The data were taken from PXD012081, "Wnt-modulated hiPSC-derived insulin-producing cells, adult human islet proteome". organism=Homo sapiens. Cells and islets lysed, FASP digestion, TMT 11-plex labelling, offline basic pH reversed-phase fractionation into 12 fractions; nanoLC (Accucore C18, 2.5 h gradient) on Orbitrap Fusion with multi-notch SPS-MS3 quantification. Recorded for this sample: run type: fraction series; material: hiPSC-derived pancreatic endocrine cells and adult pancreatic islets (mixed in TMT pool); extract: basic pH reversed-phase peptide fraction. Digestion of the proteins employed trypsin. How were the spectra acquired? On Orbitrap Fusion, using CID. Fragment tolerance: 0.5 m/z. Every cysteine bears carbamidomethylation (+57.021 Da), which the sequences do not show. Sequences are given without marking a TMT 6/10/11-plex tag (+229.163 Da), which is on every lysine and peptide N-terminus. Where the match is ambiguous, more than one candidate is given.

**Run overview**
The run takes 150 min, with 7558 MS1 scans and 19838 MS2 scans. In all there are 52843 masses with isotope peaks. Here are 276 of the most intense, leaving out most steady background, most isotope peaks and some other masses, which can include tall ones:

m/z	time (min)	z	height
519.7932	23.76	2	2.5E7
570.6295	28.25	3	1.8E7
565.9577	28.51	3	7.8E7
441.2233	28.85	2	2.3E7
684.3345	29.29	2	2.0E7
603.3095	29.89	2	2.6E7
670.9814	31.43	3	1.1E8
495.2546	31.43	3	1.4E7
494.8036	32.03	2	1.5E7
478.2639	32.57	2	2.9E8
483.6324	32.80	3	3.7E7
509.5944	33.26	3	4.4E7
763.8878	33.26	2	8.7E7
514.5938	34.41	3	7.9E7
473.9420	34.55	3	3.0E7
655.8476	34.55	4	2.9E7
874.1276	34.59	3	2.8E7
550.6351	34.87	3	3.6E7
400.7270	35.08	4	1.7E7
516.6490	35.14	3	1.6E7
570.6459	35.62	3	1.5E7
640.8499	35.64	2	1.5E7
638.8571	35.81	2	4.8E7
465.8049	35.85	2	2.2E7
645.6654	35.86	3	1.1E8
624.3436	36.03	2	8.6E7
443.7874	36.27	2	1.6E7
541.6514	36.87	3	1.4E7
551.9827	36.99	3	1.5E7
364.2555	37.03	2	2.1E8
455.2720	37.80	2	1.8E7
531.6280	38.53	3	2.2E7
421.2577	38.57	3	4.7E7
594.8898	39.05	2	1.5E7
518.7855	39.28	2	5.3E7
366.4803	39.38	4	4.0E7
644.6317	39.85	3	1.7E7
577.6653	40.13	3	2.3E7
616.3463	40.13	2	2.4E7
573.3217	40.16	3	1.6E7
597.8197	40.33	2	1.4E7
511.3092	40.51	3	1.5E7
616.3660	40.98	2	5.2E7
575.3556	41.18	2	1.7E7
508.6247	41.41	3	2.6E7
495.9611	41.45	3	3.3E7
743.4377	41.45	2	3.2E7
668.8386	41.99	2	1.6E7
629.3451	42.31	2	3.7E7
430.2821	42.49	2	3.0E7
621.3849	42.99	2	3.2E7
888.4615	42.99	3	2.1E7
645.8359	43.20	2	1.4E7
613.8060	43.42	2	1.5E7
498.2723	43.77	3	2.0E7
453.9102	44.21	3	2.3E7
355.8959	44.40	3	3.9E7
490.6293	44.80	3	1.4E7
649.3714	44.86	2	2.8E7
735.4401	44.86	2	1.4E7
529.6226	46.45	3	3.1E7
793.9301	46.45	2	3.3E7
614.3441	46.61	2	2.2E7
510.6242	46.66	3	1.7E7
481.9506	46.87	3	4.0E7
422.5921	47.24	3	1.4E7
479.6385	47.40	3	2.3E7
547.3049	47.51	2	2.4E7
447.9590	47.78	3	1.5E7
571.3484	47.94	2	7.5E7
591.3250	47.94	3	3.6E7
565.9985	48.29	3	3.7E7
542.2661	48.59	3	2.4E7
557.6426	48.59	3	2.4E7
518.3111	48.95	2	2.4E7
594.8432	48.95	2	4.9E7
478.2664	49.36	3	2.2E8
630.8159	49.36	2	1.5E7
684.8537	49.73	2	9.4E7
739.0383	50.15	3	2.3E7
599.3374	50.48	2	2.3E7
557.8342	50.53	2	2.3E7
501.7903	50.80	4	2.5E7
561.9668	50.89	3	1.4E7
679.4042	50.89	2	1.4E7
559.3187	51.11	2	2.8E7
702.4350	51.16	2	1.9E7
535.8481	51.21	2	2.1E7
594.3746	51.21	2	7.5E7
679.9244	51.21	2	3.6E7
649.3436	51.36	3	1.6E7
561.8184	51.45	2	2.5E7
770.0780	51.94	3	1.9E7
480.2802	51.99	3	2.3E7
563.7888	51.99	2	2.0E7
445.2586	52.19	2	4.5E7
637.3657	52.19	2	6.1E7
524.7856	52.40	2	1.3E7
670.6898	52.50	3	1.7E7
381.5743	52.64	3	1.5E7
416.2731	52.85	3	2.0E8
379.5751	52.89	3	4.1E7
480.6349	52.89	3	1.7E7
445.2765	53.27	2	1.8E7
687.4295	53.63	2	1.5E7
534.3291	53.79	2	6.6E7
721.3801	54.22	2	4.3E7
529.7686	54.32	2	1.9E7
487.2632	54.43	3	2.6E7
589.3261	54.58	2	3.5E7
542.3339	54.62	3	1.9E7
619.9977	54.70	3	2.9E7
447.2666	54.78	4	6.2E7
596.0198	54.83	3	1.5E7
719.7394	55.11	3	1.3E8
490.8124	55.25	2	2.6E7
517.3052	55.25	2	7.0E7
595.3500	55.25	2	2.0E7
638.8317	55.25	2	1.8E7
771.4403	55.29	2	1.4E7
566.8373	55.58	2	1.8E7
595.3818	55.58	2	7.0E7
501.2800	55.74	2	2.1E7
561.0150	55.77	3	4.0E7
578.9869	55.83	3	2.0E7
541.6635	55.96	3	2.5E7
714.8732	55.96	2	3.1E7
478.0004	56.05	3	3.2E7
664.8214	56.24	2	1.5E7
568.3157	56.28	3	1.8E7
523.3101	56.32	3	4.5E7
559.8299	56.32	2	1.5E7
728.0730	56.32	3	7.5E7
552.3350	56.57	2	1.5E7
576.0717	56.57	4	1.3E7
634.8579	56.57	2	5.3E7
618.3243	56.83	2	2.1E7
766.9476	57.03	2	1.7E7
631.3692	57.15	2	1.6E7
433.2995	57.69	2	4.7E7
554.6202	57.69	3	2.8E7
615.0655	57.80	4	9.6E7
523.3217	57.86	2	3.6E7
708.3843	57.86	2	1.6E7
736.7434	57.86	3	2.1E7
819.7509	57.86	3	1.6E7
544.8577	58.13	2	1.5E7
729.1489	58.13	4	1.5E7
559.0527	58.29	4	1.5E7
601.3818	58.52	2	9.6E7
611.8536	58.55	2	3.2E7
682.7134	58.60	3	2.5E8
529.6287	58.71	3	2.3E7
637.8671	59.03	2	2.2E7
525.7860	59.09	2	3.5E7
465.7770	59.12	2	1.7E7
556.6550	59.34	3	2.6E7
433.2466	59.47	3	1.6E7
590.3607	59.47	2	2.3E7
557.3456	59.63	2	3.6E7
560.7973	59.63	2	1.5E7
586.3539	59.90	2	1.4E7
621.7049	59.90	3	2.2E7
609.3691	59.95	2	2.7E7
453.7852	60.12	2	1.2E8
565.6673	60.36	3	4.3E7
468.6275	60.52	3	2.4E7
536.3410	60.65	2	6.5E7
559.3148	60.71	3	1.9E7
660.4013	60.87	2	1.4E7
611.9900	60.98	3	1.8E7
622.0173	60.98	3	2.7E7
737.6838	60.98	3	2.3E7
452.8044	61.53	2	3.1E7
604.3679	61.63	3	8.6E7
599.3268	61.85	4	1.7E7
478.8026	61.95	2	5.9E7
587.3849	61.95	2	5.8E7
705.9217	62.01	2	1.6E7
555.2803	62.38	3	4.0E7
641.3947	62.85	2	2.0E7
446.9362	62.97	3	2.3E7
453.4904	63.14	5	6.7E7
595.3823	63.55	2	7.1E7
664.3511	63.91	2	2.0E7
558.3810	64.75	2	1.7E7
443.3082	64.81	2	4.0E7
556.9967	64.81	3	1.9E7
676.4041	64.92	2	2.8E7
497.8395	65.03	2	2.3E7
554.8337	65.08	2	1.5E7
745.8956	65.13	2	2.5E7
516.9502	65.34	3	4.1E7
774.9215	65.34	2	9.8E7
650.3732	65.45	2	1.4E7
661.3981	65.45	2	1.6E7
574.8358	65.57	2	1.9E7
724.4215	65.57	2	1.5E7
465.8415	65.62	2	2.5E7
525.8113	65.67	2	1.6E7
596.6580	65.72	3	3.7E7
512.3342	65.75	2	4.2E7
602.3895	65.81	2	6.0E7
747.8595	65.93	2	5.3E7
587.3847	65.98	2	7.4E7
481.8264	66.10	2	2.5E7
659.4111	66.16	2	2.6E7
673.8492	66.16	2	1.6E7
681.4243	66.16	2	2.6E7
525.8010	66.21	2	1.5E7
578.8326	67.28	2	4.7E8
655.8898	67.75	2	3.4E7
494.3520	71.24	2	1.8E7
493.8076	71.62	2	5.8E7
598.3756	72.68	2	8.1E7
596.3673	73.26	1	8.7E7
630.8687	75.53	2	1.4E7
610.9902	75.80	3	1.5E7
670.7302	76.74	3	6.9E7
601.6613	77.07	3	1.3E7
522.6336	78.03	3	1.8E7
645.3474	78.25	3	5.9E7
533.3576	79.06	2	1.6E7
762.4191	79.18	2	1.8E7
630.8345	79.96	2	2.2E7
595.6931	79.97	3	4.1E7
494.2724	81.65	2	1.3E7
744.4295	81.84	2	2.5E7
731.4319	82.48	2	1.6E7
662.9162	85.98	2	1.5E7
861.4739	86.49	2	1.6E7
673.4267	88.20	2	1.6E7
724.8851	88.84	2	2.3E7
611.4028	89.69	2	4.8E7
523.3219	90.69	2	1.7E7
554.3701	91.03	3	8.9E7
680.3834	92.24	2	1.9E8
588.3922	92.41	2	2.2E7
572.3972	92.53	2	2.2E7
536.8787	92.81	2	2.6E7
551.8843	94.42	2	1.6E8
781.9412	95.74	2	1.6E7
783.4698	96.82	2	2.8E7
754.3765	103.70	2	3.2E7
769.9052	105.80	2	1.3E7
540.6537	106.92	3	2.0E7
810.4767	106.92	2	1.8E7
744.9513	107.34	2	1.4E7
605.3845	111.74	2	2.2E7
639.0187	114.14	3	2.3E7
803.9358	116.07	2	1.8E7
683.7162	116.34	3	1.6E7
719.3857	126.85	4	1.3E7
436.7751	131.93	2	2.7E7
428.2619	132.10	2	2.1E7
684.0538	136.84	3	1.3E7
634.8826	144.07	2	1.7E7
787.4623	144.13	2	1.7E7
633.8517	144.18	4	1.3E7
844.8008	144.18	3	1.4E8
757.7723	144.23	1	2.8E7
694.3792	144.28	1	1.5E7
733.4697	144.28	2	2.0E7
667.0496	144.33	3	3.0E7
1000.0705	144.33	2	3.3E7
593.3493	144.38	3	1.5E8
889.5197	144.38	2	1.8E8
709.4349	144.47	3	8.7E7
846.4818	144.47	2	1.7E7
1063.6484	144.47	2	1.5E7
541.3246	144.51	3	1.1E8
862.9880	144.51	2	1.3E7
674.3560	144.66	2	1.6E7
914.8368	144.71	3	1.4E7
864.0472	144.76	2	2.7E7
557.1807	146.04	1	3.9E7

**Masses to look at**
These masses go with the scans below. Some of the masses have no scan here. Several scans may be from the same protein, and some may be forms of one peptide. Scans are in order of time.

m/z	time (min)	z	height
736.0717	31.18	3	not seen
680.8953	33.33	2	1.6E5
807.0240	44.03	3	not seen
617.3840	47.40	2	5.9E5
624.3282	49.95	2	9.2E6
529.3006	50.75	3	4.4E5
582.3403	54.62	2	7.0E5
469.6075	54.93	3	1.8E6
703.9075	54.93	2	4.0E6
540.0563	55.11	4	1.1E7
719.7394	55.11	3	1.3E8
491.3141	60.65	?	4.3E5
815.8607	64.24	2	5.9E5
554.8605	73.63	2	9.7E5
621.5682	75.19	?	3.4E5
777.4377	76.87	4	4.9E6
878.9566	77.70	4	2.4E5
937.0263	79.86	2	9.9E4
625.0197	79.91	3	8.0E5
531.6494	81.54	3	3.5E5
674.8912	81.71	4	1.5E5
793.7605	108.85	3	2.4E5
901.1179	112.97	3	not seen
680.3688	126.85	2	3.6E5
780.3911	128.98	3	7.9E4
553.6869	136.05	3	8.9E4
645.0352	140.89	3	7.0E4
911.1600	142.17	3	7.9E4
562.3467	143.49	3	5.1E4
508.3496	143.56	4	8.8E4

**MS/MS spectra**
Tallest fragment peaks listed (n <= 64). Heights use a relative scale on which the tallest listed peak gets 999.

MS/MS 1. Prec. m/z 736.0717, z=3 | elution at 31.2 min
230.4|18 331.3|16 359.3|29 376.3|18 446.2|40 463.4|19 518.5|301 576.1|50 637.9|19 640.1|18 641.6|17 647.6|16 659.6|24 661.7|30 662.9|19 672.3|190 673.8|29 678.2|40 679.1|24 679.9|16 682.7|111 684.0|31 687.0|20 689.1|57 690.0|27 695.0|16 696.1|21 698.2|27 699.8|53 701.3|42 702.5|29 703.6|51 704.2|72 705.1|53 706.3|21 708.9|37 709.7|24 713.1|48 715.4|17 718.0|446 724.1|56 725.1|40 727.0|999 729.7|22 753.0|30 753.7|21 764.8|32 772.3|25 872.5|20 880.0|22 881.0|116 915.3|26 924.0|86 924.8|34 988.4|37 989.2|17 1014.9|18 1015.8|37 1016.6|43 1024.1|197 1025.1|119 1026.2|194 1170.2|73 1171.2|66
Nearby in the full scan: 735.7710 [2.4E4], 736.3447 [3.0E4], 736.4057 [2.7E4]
Rank 1: ESPSAAGPEDKSQSK picked at isotope +1, probability 99%
Protein: MAP7 domain-containing protein 1 (MAP7D1, Q3KQU3)
Ions assigned:
y4 678.2
y5++ 518.5
y8++ 689.1
y10++ 753.0
y13++ 881.0
y14++ 924.0
b5 701.3
b6 772.3

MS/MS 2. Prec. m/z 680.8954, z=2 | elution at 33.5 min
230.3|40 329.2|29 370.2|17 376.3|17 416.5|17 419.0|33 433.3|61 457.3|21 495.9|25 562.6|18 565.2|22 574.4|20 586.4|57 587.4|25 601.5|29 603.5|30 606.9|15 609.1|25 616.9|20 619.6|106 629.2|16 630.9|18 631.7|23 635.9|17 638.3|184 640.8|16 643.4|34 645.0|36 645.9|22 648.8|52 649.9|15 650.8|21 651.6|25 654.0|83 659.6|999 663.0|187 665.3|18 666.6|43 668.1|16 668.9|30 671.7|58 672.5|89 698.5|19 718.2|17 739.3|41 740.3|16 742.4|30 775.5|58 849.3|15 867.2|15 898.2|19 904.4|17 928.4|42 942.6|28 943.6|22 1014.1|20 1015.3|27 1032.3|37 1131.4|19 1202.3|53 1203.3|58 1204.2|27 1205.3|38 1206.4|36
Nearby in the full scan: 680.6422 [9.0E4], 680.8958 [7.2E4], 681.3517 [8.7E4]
Rank 1: VQEGVGEGK, probability 99%
Protein: Suppressor of SWI4 1 homolog (PPAN, Q9NQ55)
Ions assigned:
y1 376.3
y2 433.3
y4 619.6
y6 775.5
b1 329.2
b2 457.3
b3 586.4
b4 643.4
b5 742.4
b7 928.4
b3 isotope 587.4

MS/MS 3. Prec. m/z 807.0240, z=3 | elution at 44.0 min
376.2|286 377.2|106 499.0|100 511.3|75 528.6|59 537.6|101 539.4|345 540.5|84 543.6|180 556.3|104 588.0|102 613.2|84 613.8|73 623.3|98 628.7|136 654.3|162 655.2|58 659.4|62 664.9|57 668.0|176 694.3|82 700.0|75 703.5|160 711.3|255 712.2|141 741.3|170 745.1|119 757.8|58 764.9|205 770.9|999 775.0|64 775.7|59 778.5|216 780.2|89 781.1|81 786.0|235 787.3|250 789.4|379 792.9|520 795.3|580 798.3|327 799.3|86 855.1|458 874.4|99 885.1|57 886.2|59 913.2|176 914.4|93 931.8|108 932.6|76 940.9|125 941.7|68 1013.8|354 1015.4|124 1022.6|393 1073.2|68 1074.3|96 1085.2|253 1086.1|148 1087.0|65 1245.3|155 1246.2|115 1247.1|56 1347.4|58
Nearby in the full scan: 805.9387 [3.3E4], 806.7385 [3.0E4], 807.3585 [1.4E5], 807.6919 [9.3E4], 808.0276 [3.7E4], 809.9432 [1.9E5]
Rank 1: YYGQGSEACTCDSGDYK, probability 99%
Protein: Extracellular sulfatase Sulf-2 (SULF2, Q8IWU5)
Ions assigned:
y1 376.2
y2 539.4
y3 654.3
y4 711.3
y6 913.2
y8++ 588.0
y9++ 668.0
y10++ 703.5
y16++ 1013.8
b2 556.3
b3 613.2
b4 741.3
b9++ 623.3
b13++ 855.1
b15++ 940.9
b16++ 1022.6
b10-H2O++ 664.9
b14-H2O++ 874.4
b15-H2O++ 931.8
y4-NH3 or y10-H2O++ 694.3
y5 or b5 798.3
y2 isotope 540.5
y3 isotope 655.2
y4 isotope 712.2
y6 isotope 914.4

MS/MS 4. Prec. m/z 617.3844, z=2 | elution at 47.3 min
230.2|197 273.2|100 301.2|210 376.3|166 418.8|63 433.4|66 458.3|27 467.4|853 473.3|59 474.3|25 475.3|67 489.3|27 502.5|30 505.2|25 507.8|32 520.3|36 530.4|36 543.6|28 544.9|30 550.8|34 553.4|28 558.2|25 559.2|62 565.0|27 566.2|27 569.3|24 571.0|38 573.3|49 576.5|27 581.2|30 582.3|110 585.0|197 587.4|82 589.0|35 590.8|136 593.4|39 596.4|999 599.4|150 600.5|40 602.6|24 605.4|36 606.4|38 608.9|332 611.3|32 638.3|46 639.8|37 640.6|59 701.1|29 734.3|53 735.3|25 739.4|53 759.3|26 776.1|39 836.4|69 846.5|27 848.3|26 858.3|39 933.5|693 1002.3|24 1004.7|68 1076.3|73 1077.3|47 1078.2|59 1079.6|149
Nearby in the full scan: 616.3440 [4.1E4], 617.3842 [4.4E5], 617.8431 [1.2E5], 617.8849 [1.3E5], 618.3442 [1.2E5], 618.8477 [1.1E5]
Rank 1: APPTYVK, probability 99%
Protein: Sal-like protein 4 (SALL4, Q9UJQ4)
Ions assigned:
y1 376.3
y2 475.3
y3 638.3
y4 739.4
y5 836.4
y6 933.5
b1 301.2
b4 596.4
b5 759.3
b6 858.3
a1 273.2
a3 or y6++ 467.4

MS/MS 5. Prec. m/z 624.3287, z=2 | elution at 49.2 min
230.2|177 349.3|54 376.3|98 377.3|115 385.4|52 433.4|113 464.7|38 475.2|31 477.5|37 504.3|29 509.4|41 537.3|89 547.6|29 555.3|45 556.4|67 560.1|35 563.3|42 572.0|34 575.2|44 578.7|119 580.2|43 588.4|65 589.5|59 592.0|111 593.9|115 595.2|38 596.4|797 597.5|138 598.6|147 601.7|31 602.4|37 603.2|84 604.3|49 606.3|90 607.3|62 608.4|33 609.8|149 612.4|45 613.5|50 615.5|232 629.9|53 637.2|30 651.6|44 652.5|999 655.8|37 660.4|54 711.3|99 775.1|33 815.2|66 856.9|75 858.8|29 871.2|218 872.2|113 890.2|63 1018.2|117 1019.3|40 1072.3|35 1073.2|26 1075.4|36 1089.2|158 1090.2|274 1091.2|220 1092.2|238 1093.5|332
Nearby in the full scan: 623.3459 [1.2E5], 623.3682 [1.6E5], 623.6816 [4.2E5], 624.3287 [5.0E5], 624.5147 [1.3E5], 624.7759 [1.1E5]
Rank 1: unidentified

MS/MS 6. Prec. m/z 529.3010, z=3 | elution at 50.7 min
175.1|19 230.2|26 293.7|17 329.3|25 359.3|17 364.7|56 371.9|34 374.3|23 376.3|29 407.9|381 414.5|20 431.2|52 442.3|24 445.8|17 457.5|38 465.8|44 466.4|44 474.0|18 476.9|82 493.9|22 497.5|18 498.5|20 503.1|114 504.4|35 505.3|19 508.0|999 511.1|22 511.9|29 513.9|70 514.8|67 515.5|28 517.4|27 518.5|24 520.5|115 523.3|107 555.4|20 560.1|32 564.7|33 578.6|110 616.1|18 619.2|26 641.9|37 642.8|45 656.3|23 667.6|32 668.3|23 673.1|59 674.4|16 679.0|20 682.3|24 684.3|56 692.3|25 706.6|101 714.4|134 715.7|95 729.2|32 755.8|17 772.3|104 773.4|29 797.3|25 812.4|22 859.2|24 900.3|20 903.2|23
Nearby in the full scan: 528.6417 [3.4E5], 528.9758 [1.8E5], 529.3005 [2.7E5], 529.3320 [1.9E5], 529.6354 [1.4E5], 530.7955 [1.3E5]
Rank 1: AERLDVLEQQR, probability 99%
Protein: Rab effector Noc2 (RPH3AL, Q9UNE2)
Ions assigned:
y3 431.2
y4 560.1
y5 673.1
y6 772.3
b5++ 407.9
b7++ 513.9
b10++ 706.6
b4-NH3 682.3
b8++ or y9++ 578.6
precursor-H2O+++ 523.3
y6 isotope 773.4

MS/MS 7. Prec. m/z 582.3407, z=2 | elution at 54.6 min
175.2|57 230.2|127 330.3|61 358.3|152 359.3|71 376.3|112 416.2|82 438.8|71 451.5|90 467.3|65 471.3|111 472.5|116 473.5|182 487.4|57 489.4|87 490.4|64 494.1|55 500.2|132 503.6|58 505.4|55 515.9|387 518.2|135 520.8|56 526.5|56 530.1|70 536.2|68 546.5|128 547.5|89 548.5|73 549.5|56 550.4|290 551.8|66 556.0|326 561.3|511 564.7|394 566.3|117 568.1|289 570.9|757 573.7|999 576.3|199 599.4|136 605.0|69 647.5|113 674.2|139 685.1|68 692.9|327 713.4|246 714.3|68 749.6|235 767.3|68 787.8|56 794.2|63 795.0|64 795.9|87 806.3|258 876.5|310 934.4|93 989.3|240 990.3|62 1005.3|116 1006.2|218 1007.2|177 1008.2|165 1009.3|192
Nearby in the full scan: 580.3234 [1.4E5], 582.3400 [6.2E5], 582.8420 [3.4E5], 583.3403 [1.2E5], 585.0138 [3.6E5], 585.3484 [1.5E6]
Rank 1: QLQNYLR, probability 99%
Protein: Sorting nexin-29 (SNX29, Q8TEQ0)
Ions assigned:
y1 175.2
y6 806.3
b1 358.3
b2 471.3
b3 599.4
b4 713.4
b5 876.5
b6 989.3
a1 330.3
precursor-H2O++ 573.7
b4 isotope 714.3
b6 isotope 990.3

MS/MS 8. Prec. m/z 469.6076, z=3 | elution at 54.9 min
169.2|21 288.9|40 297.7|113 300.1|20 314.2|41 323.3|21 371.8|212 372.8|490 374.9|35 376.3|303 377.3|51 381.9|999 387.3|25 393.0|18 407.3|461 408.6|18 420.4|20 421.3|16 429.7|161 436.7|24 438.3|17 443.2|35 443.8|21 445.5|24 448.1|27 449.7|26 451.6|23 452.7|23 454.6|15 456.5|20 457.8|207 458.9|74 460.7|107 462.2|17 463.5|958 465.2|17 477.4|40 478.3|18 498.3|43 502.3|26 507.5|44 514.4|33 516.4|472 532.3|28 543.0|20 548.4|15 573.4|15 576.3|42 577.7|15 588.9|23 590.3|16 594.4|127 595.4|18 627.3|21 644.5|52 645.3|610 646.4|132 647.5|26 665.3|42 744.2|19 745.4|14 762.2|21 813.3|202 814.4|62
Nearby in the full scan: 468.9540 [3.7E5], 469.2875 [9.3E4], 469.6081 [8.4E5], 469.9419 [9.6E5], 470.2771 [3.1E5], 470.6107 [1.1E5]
Rank 1: QSSLPAMSK, probability 99%
Protein: Protein wntless homolog (WLS, Q5T9L3)
Ions assigned:
y1 376.3
y3 594.4
y3++ 297.7
y4 665.3
y5++ 381.9
b3 532.3
b4 645.3
b4++ 323.3
b5++ 371.8
b6 813.3
b6++ 407.3
b8++ 516.4
y3-H2O 576.3
y5-H2O++ 372.8
y6-H2O++ or y6-NH3++ 429.7
y1 isotope 377.3
y3 isotope 595.4
b4 isotope 646.4
b6 isotope 814.4

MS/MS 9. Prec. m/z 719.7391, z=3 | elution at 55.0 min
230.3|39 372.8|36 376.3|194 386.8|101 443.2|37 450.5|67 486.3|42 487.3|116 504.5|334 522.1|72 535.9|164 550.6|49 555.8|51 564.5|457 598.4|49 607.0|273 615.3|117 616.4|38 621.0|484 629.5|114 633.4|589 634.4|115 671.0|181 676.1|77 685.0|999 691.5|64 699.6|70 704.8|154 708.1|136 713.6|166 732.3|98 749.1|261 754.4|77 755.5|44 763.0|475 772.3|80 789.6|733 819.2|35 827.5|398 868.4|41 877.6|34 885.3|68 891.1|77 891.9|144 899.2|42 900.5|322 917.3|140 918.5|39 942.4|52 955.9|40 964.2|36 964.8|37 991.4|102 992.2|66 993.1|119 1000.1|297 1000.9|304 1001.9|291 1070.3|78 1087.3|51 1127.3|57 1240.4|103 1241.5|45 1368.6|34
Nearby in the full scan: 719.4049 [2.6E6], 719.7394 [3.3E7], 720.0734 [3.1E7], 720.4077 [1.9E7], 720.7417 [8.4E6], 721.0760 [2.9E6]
Rank 1: QREELGQGLQGVEQK, probability 99%
Protein: Cytoskeleton-associated protein 4 (CKAP4, Q07065)
Ions assigned:
y1 376.3
y2 504.5
y3 633.4
y4 732.3
y5 789.6
y6 917.3
y14++ 900.5
b4++ 386.8
b5++ 443.2
b6 942.4
b7++ 535.9
b8++ 564.5
b9++ 621.0
b10++ 685.0
b11++ 713.6
b12++ 763.0
b13++ 827.5
y2-NH3 487.3
y12-H2O++ 749.1
b5-NH3 868.4
b10-H2O++ 676.1
a3 or y3-H2O 615.3
b11-NH3++ or b11-H2O++ 704.8
b14++ or y14-H2O++ 891.9
y3 isotope 634.4
y6 isotope 918.5

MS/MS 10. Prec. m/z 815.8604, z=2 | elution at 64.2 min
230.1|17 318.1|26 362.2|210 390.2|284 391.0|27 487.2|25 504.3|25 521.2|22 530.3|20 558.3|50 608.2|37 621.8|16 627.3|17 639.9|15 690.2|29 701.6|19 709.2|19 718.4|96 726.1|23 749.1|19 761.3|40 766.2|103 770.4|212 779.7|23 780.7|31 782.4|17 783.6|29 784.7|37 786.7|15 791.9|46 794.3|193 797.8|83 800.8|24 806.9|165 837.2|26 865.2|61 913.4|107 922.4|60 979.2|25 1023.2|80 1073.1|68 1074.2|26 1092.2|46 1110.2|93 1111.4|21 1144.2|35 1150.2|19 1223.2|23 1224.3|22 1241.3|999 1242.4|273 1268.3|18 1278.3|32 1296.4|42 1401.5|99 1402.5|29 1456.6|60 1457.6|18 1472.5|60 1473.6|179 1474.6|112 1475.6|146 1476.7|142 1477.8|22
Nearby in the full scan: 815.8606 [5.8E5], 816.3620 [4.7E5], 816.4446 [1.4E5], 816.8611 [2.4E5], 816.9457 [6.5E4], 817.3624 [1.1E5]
Rank 1: CPACFGTSWCR, probability 99%
Protein: Divergent protein kinase domain 2A (DIPK2A, Q8NDZ4)
Ions assigned:
y3 521.2
y4 608.2
y6 766.2
y7 913.4
y10 1241.3
b1 390.2
b2 487.2
b3 558.3
b4 718.4
b5 865.2
b6 922.4
b7 1023.2
b8 1110.2
b9 1296.4
b10 1456.6
y2-NH3 318.1
y3-NH3 504.3
a1 362.2
a3 530.3
a4 690.2
precursor-H2O++ 806.9
y10 isotope 1242.4
b10 isotope 1457.6

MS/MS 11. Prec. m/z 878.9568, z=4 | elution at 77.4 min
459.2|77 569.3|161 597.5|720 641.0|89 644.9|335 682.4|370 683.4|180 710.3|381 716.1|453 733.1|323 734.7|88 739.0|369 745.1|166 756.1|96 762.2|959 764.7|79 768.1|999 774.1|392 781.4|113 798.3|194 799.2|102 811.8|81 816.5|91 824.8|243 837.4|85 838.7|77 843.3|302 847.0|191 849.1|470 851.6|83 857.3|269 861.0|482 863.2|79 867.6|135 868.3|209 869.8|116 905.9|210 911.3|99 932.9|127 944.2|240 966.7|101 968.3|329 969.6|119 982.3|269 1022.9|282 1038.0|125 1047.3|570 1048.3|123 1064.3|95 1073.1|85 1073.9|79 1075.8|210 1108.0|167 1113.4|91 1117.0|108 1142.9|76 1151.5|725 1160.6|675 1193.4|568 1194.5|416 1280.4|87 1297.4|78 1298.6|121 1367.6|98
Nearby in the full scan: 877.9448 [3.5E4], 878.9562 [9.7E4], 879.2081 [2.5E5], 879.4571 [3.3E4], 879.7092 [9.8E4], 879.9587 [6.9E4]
Rank 1: QRQPPGTQQSHSSPGEITSSPQGLDNPALLR, probability 99%
Protein: Protein DDI1 homolog 2 (DDI2, Q5TDH0)
Ions assigned:
y5 569.3
y7 798.3
y8 911.3
y9 968.3
y11 1193.4
y12 1280.4
y13 1367.6
y14++ 734.7
y18++ 932.9
b12++ 781.4
b13++ 824.8
b16++ 966.7
b16+++ 644.9
b17++ 1022.9
b17+++ 682.4
b18+++ 716.1
b19++ 1117.0
b19+++ 745.1
b20++ 1160.6
b20+++ 774.1
b22+++ 849.1
b24+++ 905.9
b25+++ 944.2
b29+++ 1075.8
b18-H2O++ 1064.3
b20-H2O++ 1151.5
y7 isotope 799.2
y11 isotope 1194.5

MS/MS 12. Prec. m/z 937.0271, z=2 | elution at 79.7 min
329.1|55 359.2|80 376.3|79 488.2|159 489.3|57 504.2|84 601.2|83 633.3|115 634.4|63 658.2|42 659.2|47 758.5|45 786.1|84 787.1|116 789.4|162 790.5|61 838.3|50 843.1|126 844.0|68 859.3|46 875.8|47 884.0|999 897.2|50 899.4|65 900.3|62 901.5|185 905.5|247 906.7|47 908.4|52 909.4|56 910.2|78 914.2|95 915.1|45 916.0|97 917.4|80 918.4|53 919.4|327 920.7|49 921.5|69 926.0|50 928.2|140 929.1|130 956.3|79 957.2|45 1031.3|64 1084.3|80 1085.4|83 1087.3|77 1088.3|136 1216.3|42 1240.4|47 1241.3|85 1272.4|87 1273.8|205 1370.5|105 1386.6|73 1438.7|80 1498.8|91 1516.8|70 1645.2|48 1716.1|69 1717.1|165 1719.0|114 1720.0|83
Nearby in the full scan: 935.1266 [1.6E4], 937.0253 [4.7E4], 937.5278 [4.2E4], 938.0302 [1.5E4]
Compared with scan 9, the neutral mass is about 284.16 Da lighter. The peaks in common include scan 9's y1, y2, y3, y5 and y6. Shifted by that mass: that scan's b6 to 658.2 (b4 here).
Rank 1: EELGQGLQGVEQK, probability 99%
Protein: Cytoskeleton-associated protein 4 (CKAP4, Q07065)
Ions assigned:
y1 376.3
y2 504.2
y3 633.3
y5 789.4
y6 917.4
b1 359.2
b2 488.2
b3 601.2
b4 658.2
y6-H2O 899.4
precursor-H2O++ 928.2
b2 isotope 489.3
y3 isotope 634.4
y5 isotope 790.5
y6 isotope 918.4

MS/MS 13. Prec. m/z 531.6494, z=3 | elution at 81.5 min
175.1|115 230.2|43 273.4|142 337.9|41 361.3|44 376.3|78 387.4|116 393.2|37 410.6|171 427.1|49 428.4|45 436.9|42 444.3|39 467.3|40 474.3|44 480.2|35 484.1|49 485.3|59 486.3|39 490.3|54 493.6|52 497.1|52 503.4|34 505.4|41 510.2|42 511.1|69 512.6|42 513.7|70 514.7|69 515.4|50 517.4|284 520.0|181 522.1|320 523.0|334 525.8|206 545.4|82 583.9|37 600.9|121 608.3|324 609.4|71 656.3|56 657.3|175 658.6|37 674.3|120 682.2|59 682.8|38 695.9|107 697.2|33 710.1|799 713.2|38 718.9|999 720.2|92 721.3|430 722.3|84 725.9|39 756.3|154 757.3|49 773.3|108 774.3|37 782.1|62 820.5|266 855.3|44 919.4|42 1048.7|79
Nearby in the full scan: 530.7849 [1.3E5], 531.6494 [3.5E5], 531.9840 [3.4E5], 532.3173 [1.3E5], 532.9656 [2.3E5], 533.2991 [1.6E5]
Rank 1: YSQLVVETIRR, probability 99%
Protein: Histone H1.10 (H1-10, Q92522)
Ions assigned:
y1 175.1
y3 444.3
y4 545.4
y4++ 273.4
y5 674.3
y5++ 337.9
y6 773.3
y6++ 387.4
y7++ 436.9
y8++ 493.6
y10++ 600.9
b1 393.2
b2 480.2
b3 608.3
b4 721.3
b5 820.5
b5++ 410.6
b7 1048.7
b10++ 710.1
y5-NH3 657.3
precursor-H2O+++ 525.8
b3 isotope 609.4
b4 isotope 722.3
y6 isotope 774.3

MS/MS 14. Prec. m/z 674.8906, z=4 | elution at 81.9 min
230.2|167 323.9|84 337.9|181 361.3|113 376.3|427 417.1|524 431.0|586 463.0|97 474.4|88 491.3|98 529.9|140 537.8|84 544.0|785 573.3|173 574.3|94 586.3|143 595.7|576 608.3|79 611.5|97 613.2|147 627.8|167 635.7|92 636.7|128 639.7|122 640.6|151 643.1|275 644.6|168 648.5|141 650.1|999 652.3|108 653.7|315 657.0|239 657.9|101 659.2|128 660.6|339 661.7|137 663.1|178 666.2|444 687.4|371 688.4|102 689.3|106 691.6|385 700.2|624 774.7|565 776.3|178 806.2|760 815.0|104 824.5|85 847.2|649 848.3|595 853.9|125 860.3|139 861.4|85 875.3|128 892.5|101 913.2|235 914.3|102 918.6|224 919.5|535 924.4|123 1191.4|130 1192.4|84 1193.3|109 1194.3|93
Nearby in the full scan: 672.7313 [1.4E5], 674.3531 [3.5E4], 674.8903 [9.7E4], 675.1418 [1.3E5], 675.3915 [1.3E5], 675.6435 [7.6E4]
Rank 1: KSWPEPDQKPEPVDK, probability 99%
Protein: Ubiquitin-like protein 7 (UBL7, Q96S82)
Ions assigned:
y1 376.3
y2 491.3
y4 687.4
y7++ 635.7
y8++ 700.2
y10++ 806.2
y10+++ 537.8
y12++ 919.5
y12+++ 613.2
b2++ 337.9
b3 860.3
b3++ 431.0
b5++ 544.0
b7++ 650.1
b9++ 892.5
b9+++ 595.7
b14+++ 774.7
y3-NH3 573.3
y4 isotope 688.4
b3 isotope 861.4

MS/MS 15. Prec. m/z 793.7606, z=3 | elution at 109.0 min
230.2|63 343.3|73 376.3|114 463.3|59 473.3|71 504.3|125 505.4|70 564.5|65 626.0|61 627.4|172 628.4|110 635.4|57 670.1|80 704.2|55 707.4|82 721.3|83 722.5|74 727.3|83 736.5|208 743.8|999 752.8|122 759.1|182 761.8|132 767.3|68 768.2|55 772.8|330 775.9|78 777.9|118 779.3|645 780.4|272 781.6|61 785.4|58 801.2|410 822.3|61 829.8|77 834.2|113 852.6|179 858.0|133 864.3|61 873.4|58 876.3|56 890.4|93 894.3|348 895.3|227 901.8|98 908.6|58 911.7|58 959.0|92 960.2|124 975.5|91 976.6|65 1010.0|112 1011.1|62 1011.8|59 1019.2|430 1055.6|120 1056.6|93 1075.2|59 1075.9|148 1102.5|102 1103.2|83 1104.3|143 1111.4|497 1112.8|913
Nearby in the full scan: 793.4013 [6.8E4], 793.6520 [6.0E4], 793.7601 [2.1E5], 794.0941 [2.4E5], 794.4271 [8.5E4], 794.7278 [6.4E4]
Rank 1: ISFSDDFSKN(+0.98)GSATSK, probability 75%; or anything else, probability 25%
Protein: Reticulon-4 (RTN4, Q9NQC3), if the peptide is right
Ions assigned:
y1 376.3
y2 463.3
y4 635.4
y9++ 670.1
y13++ 901.8
y14++ 975.5
y15++ 1019.2
b1 343.3
b13++ 908.6
b14++ 959.0
y15-H2O++ 1010.0
y10++ or b9++ 743.8
y6 or b5 779.3
y11++ or b10++ 801.2
y7 or b6 894.3

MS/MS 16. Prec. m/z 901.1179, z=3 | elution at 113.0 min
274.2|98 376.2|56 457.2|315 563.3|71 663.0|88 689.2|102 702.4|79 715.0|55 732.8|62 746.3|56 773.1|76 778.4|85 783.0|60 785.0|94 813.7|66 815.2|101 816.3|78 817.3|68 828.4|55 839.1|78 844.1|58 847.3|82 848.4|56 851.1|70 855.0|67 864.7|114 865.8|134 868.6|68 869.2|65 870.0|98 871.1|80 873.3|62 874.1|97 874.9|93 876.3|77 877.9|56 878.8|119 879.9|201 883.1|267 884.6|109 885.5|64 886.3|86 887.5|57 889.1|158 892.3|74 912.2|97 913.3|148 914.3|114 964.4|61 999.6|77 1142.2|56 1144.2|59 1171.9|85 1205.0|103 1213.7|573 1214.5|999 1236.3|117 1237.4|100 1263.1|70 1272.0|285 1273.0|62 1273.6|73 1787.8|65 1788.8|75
Rank 1: ETLEAGN(+0.98)YESPMELCKDVR picked at isotope +1, probability 15%; or ETLEAGNYESPMELCKDVR picked at isotope +2, probability 15%; or CELQAALEEAEASLEHEEGK, probability 10%; or anything else, probability 60%
Protein: PH-interacting protein (PHIP, Q8WWQ0), if the peptide is right
Ions assigned, taking the likeliest candidate:
y2 274.2
y9++ 689.2
y10++ 732.8
y12++ 878.8
y14++ 964.4
y18++ 1171.9
b4 702.4
b10++ 663.0
b17++ 1214.5
b14-H2O++ 889.1
b17-H2O++ 1205.0

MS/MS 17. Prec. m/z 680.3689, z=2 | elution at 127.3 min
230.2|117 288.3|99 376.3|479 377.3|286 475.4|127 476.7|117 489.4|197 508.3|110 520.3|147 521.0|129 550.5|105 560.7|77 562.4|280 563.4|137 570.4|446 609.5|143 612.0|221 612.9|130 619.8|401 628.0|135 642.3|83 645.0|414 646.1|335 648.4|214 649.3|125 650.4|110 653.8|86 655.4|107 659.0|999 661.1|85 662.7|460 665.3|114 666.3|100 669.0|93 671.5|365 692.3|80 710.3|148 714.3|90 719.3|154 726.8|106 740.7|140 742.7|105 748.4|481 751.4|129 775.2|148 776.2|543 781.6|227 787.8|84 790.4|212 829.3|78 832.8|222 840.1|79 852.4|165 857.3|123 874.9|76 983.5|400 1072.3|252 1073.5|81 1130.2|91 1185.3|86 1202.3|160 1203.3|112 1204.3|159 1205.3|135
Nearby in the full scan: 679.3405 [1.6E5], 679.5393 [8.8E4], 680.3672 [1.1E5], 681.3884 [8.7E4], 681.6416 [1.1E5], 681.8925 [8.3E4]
Rank 1: FMTTFSQLR, probability 99%
Protein: Leucine-rich repeat-containing protein 20 (LRRC20, Q8TCA0)
Ions assigned:
y2 288.3
y6 751.4
y6++ 376.3
y7 852.4
y8 983.5
b2 508.3
b3 609.5
b4 710.3
b5 857.3
b4-H2O 692.3
a5 829.3
precursor-H2O++ 671.5

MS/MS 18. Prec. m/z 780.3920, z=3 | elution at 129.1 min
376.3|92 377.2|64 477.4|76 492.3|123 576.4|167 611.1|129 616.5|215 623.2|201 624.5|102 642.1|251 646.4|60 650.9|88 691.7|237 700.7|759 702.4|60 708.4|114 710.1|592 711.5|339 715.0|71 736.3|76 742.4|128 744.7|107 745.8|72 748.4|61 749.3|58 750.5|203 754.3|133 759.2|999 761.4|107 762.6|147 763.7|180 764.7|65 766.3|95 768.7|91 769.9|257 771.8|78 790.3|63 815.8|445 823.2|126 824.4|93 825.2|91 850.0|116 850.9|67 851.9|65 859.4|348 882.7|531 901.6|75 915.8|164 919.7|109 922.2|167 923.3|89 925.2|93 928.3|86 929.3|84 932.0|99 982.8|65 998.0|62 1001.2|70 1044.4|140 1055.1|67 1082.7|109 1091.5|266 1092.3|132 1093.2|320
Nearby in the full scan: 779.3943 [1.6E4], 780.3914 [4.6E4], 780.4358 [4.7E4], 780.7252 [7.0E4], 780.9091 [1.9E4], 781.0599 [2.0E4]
Rank 1: ELQSQISDTSVVLSMDN(+0.98)SR, probability 70%; or anything else, probability 30%
Protein: Keratin, type II cytoskeletal 8 (KRT8, P05787) (or a close relative), if the peptide is right
Ions assigned:
y4 492.3
y5 623.2
y6 710.1
y7 823.2
y8 922.2
y14++ 762.6
b6 928.3
b9++ 616.5
b12++ 759.2
b13++ 815.8
b14++ 859.4
b10-H2O++ 650.9
b14-H2O++ 850.0
y8 isotope 923.3

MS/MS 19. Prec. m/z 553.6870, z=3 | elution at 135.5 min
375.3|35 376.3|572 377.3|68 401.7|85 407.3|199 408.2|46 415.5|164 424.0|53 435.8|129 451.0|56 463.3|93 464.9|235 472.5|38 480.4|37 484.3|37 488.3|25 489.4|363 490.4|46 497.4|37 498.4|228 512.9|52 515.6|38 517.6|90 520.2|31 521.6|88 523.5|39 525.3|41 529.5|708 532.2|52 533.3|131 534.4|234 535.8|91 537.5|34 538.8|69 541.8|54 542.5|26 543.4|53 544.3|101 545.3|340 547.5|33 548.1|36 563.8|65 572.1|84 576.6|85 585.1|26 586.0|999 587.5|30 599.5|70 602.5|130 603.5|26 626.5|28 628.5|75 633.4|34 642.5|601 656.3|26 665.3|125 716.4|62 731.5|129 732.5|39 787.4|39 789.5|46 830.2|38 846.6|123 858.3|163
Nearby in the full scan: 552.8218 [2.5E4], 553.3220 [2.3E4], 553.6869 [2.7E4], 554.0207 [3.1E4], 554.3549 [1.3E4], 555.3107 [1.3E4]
Rank 1: EFPLLLDIIK, probability 80%; or KVCPNIIK, probability 5%; or anything else, probability 15%
Protein: Leucine-rich repeat transmembrane protein CCDC168 (CCDC168, Q8NDH2), if the peptide is right
Ions assigned, taking the likeliest candidate:
y1 376.3
y2 489.4
y3 602.5
b4 716.4
b5++ 415.5
b7++ 529.5
b8++ 586.0
b9++ 642.5
y1 isotope 377.3
y2 isotope 490.4

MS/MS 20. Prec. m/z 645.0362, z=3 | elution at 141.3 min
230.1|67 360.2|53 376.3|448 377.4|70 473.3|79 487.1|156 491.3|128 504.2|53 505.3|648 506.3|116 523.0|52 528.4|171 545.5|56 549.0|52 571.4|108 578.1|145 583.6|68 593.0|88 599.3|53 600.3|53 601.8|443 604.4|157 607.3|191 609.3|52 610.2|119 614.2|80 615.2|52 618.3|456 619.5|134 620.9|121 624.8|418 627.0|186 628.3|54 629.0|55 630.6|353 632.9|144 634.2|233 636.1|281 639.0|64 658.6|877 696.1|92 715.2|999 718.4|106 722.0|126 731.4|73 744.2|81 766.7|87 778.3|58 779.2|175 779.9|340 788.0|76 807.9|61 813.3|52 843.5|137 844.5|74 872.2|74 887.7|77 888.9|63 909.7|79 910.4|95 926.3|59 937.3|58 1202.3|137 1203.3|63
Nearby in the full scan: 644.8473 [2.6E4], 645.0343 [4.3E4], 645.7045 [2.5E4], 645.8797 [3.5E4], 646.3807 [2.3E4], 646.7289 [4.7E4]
Rank 1: NLAN(+0.98)TVTEEILEK, probability 75%; or N(+0.98)LANTVTEEILEK, probability 20%
Protein: Heterogeneous nuclear ribonucleoprotein Q (SYNCRIP, O60506)
Ions assigned, taking the likeliest candidate:
y1 376.3
y2 505.3
y3 618.3
y4 731.4
b3 528.4
b5 744.2
b6 843.5
b9++ 601.8
b10++ 658.6
b11++ 715.2
b12++ 779.9
b9-H2O++ 593.0
y1 isotope 377.4
y2 isotope 506.3
y3 isotope 619.5
b6 isotope 844.5

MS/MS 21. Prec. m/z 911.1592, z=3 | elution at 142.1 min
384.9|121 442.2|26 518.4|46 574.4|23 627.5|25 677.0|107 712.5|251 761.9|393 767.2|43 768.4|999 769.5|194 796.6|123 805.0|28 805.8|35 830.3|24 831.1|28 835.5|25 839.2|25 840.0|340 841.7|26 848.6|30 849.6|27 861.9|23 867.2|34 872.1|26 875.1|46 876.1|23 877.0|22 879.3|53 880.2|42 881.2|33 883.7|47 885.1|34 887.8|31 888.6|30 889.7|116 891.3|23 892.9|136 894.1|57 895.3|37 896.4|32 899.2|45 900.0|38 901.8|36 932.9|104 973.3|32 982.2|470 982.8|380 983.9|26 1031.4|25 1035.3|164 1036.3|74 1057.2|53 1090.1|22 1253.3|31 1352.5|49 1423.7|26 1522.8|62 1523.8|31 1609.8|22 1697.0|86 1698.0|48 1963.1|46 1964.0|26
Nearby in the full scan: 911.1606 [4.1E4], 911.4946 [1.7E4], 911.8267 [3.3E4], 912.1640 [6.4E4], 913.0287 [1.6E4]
Rank 1: MPDEPEEPVVAVSSPAVPPPTK, probability 90%
Protein: Bromodomain-containing protein 4 (BRD4, O60885)
Ions assigned:
y3 574.4
y5 768.4
y5++ 384.9
y6 867.2
y8 1035.3
y8++ 518.4
b7 1057.2
b9 1253.3
b10 1352.5
b10++ 677.0
b11 1423.7
b11++ 712.5
b12 1522.8
b12++ 761.9
b13 1609.8
b14 1697.0
b16++ 932.9
b17++ 982.2
b13-H2O++ 796.6
b14-H2O++ 840.0
y5 isotope 769.5
y8 isotope 1036.3
b12 isotope 1523.8
b14 isotope 1698.0

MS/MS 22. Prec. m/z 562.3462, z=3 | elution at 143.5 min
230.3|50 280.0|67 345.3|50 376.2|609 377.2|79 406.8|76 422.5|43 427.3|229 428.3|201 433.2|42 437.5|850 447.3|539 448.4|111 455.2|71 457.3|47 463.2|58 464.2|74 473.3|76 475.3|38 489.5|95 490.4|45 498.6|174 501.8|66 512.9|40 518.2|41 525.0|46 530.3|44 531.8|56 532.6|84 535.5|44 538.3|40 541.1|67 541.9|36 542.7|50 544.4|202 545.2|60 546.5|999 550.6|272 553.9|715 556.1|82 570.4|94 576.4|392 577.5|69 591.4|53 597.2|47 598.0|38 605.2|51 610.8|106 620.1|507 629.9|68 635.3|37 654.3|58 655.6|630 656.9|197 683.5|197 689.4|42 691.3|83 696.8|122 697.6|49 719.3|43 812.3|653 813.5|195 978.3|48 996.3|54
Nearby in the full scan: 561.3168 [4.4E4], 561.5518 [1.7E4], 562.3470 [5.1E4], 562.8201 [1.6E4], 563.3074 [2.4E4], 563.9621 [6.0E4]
Rank 1: NLLLEPSLEAK, probability 99%
Protein: Vacuolar protein sorting-associated protein 37A (VPS37A, Q8NEZ2)
Ions assigned:
y1 376.2
y2 447.3
y3 576.4
y4 689.4
y6++ 437.5
y7++ 501.8
b2 457.3
b3 570.4
b4 683.5
b5 812.3
b5++ 406.8
b6++ 455.2
b7++ 498.6
b9++ 620.1
b10++ 655.6
b8-H2O++ 546.5
b9-H2O++ 610.8
y1 isotope 377.2
y2 isotope 448.4
y3 isotope 577.5

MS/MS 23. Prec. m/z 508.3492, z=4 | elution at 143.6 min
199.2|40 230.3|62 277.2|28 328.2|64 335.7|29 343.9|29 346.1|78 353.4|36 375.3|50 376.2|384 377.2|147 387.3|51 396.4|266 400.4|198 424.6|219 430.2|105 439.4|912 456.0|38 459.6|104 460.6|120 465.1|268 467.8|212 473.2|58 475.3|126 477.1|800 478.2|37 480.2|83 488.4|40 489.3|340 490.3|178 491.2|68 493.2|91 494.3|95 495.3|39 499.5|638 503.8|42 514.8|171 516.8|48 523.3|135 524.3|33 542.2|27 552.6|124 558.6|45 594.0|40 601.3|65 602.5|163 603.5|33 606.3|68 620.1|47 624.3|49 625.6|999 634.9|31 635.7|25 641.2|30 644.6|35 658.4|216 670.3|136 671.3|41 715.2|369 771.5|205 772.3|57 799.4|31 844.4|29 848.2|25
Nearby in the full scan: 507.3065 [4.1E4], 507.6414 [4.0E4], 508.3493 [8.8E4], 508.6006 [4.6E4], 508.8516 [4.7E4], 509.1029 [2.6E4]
Rank 1: KKLEELLIK, probability 98%
Protein: Transcription elongation factor SPT6 (SUPT6H, Q7KZ85)
Ions assigned:
y1 376.2
y2 489.3
y3 602.5
b4++ 594.0
b4+++ 396.4
b5++ 658.4
b5+++ 439.4
b6++ 715.2
b6+++ 477.1
b7++ 771.5
b7+++ 514.8
b8+++ 552.6
y3 isotope 603.5

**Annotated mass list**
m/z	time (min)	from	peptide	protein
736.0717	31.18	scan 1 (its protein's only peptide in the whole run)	ESPSAAGPEDKSQSK picked at isotope +1	MAP7D1 (rests on one peptide)
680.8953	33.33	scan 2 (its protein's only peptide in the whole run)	VQEGVGEGK	PPAN (rests on one peptide)
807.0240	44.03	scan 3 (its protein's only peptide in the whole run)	YYGQGSEACTCDSGDYK	SULF2 (rests on one peptide)
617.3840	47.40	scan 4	APPTYVK	SALL4
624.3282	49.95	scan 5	unknown	-
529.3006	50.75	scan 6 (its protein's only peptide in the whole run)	AERLDVLEQQR	RPH3AL (rests on one peptide)
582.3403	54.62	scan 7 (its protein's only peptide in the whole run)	QLQNYLR	SNX29 (rests on one peptide)
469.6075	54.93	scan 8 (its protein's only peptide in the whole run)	QSSLPAMSK	WLS (rests on one peptide)
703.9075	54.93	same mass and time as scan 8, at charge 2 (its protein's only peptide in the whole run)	QSSLPAMSK	WLS (rests on one peptide)
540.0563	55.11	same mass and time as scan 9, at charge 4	QREELGQGLQGVEQK	CKAP4
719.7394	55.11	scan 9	QREELGQGLQGVEQK	CKAP4
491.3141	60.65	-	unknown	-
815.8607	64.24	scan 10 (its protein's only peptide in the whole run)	CPACFGTSWCR	DIPK2A (rests on one peptide)
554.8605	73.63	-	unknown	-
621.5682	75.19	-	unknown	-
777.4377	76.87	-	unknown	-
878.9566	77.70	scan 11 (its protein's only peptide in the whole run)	QRQPPGTQQSHSSPGEITSSPQGLDNPALLR	DDI2 (rests on one peptide)
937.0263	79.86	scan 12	EELGQGLQGVEQK	CKAP4
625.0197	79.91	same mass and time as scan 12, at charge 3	EELGQGLQGVEQK	CKAP4
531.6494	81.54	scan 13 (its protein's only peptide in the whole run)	YSQLVVETIRR	H1-10 (rests on one peptide)
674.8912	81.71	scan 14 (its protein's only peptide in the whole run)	KSWPEPDQKPEPVDK	UBL7 (rests on one peptide)
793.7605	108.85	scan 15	ISFSDDFSKN(+0.98)GSATSK (uncertain)	RTN4, if the peptide is right
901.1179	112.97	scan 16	ETLEAGN(+0.98)YESPMELCKDVR picked at isotope +1 (only a guess)	PHIP, if the peptide is right
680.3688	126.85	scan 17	FMTTFSQLR	LRRC20
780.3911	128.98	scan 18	ELQSQISDTSVVLSMDN(+0.98)SR (uncertain)	KRT8 (or a close relative), if the peptide is right
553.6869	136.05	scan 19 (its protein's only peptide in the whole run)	EFPLLLDIIK (uncertain)	CCDC168, if the peptide is right (rests on one peptide)
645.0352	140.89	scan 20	NLAN(+0.98)TVTEEILEK (site uncertain)	SYNCRIP
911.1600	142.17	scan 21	MPDEPEEPVVAVSSPAVPPPTK	BRD4
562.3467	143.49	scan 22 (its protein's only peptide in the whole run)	NLLLEPSLEAK	VPS37A (rests on one peptide)
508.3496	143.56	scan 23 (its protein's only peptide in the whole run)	KKLEELLIK	SUPT6H (rests on one peptide)

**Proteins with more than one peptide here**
- Scans 9 and 12: 2 peptides of Cytoskeleton-associated protein 4 (CKAP4, Q07065). These scans cover residues 147-161 of its 602 residues.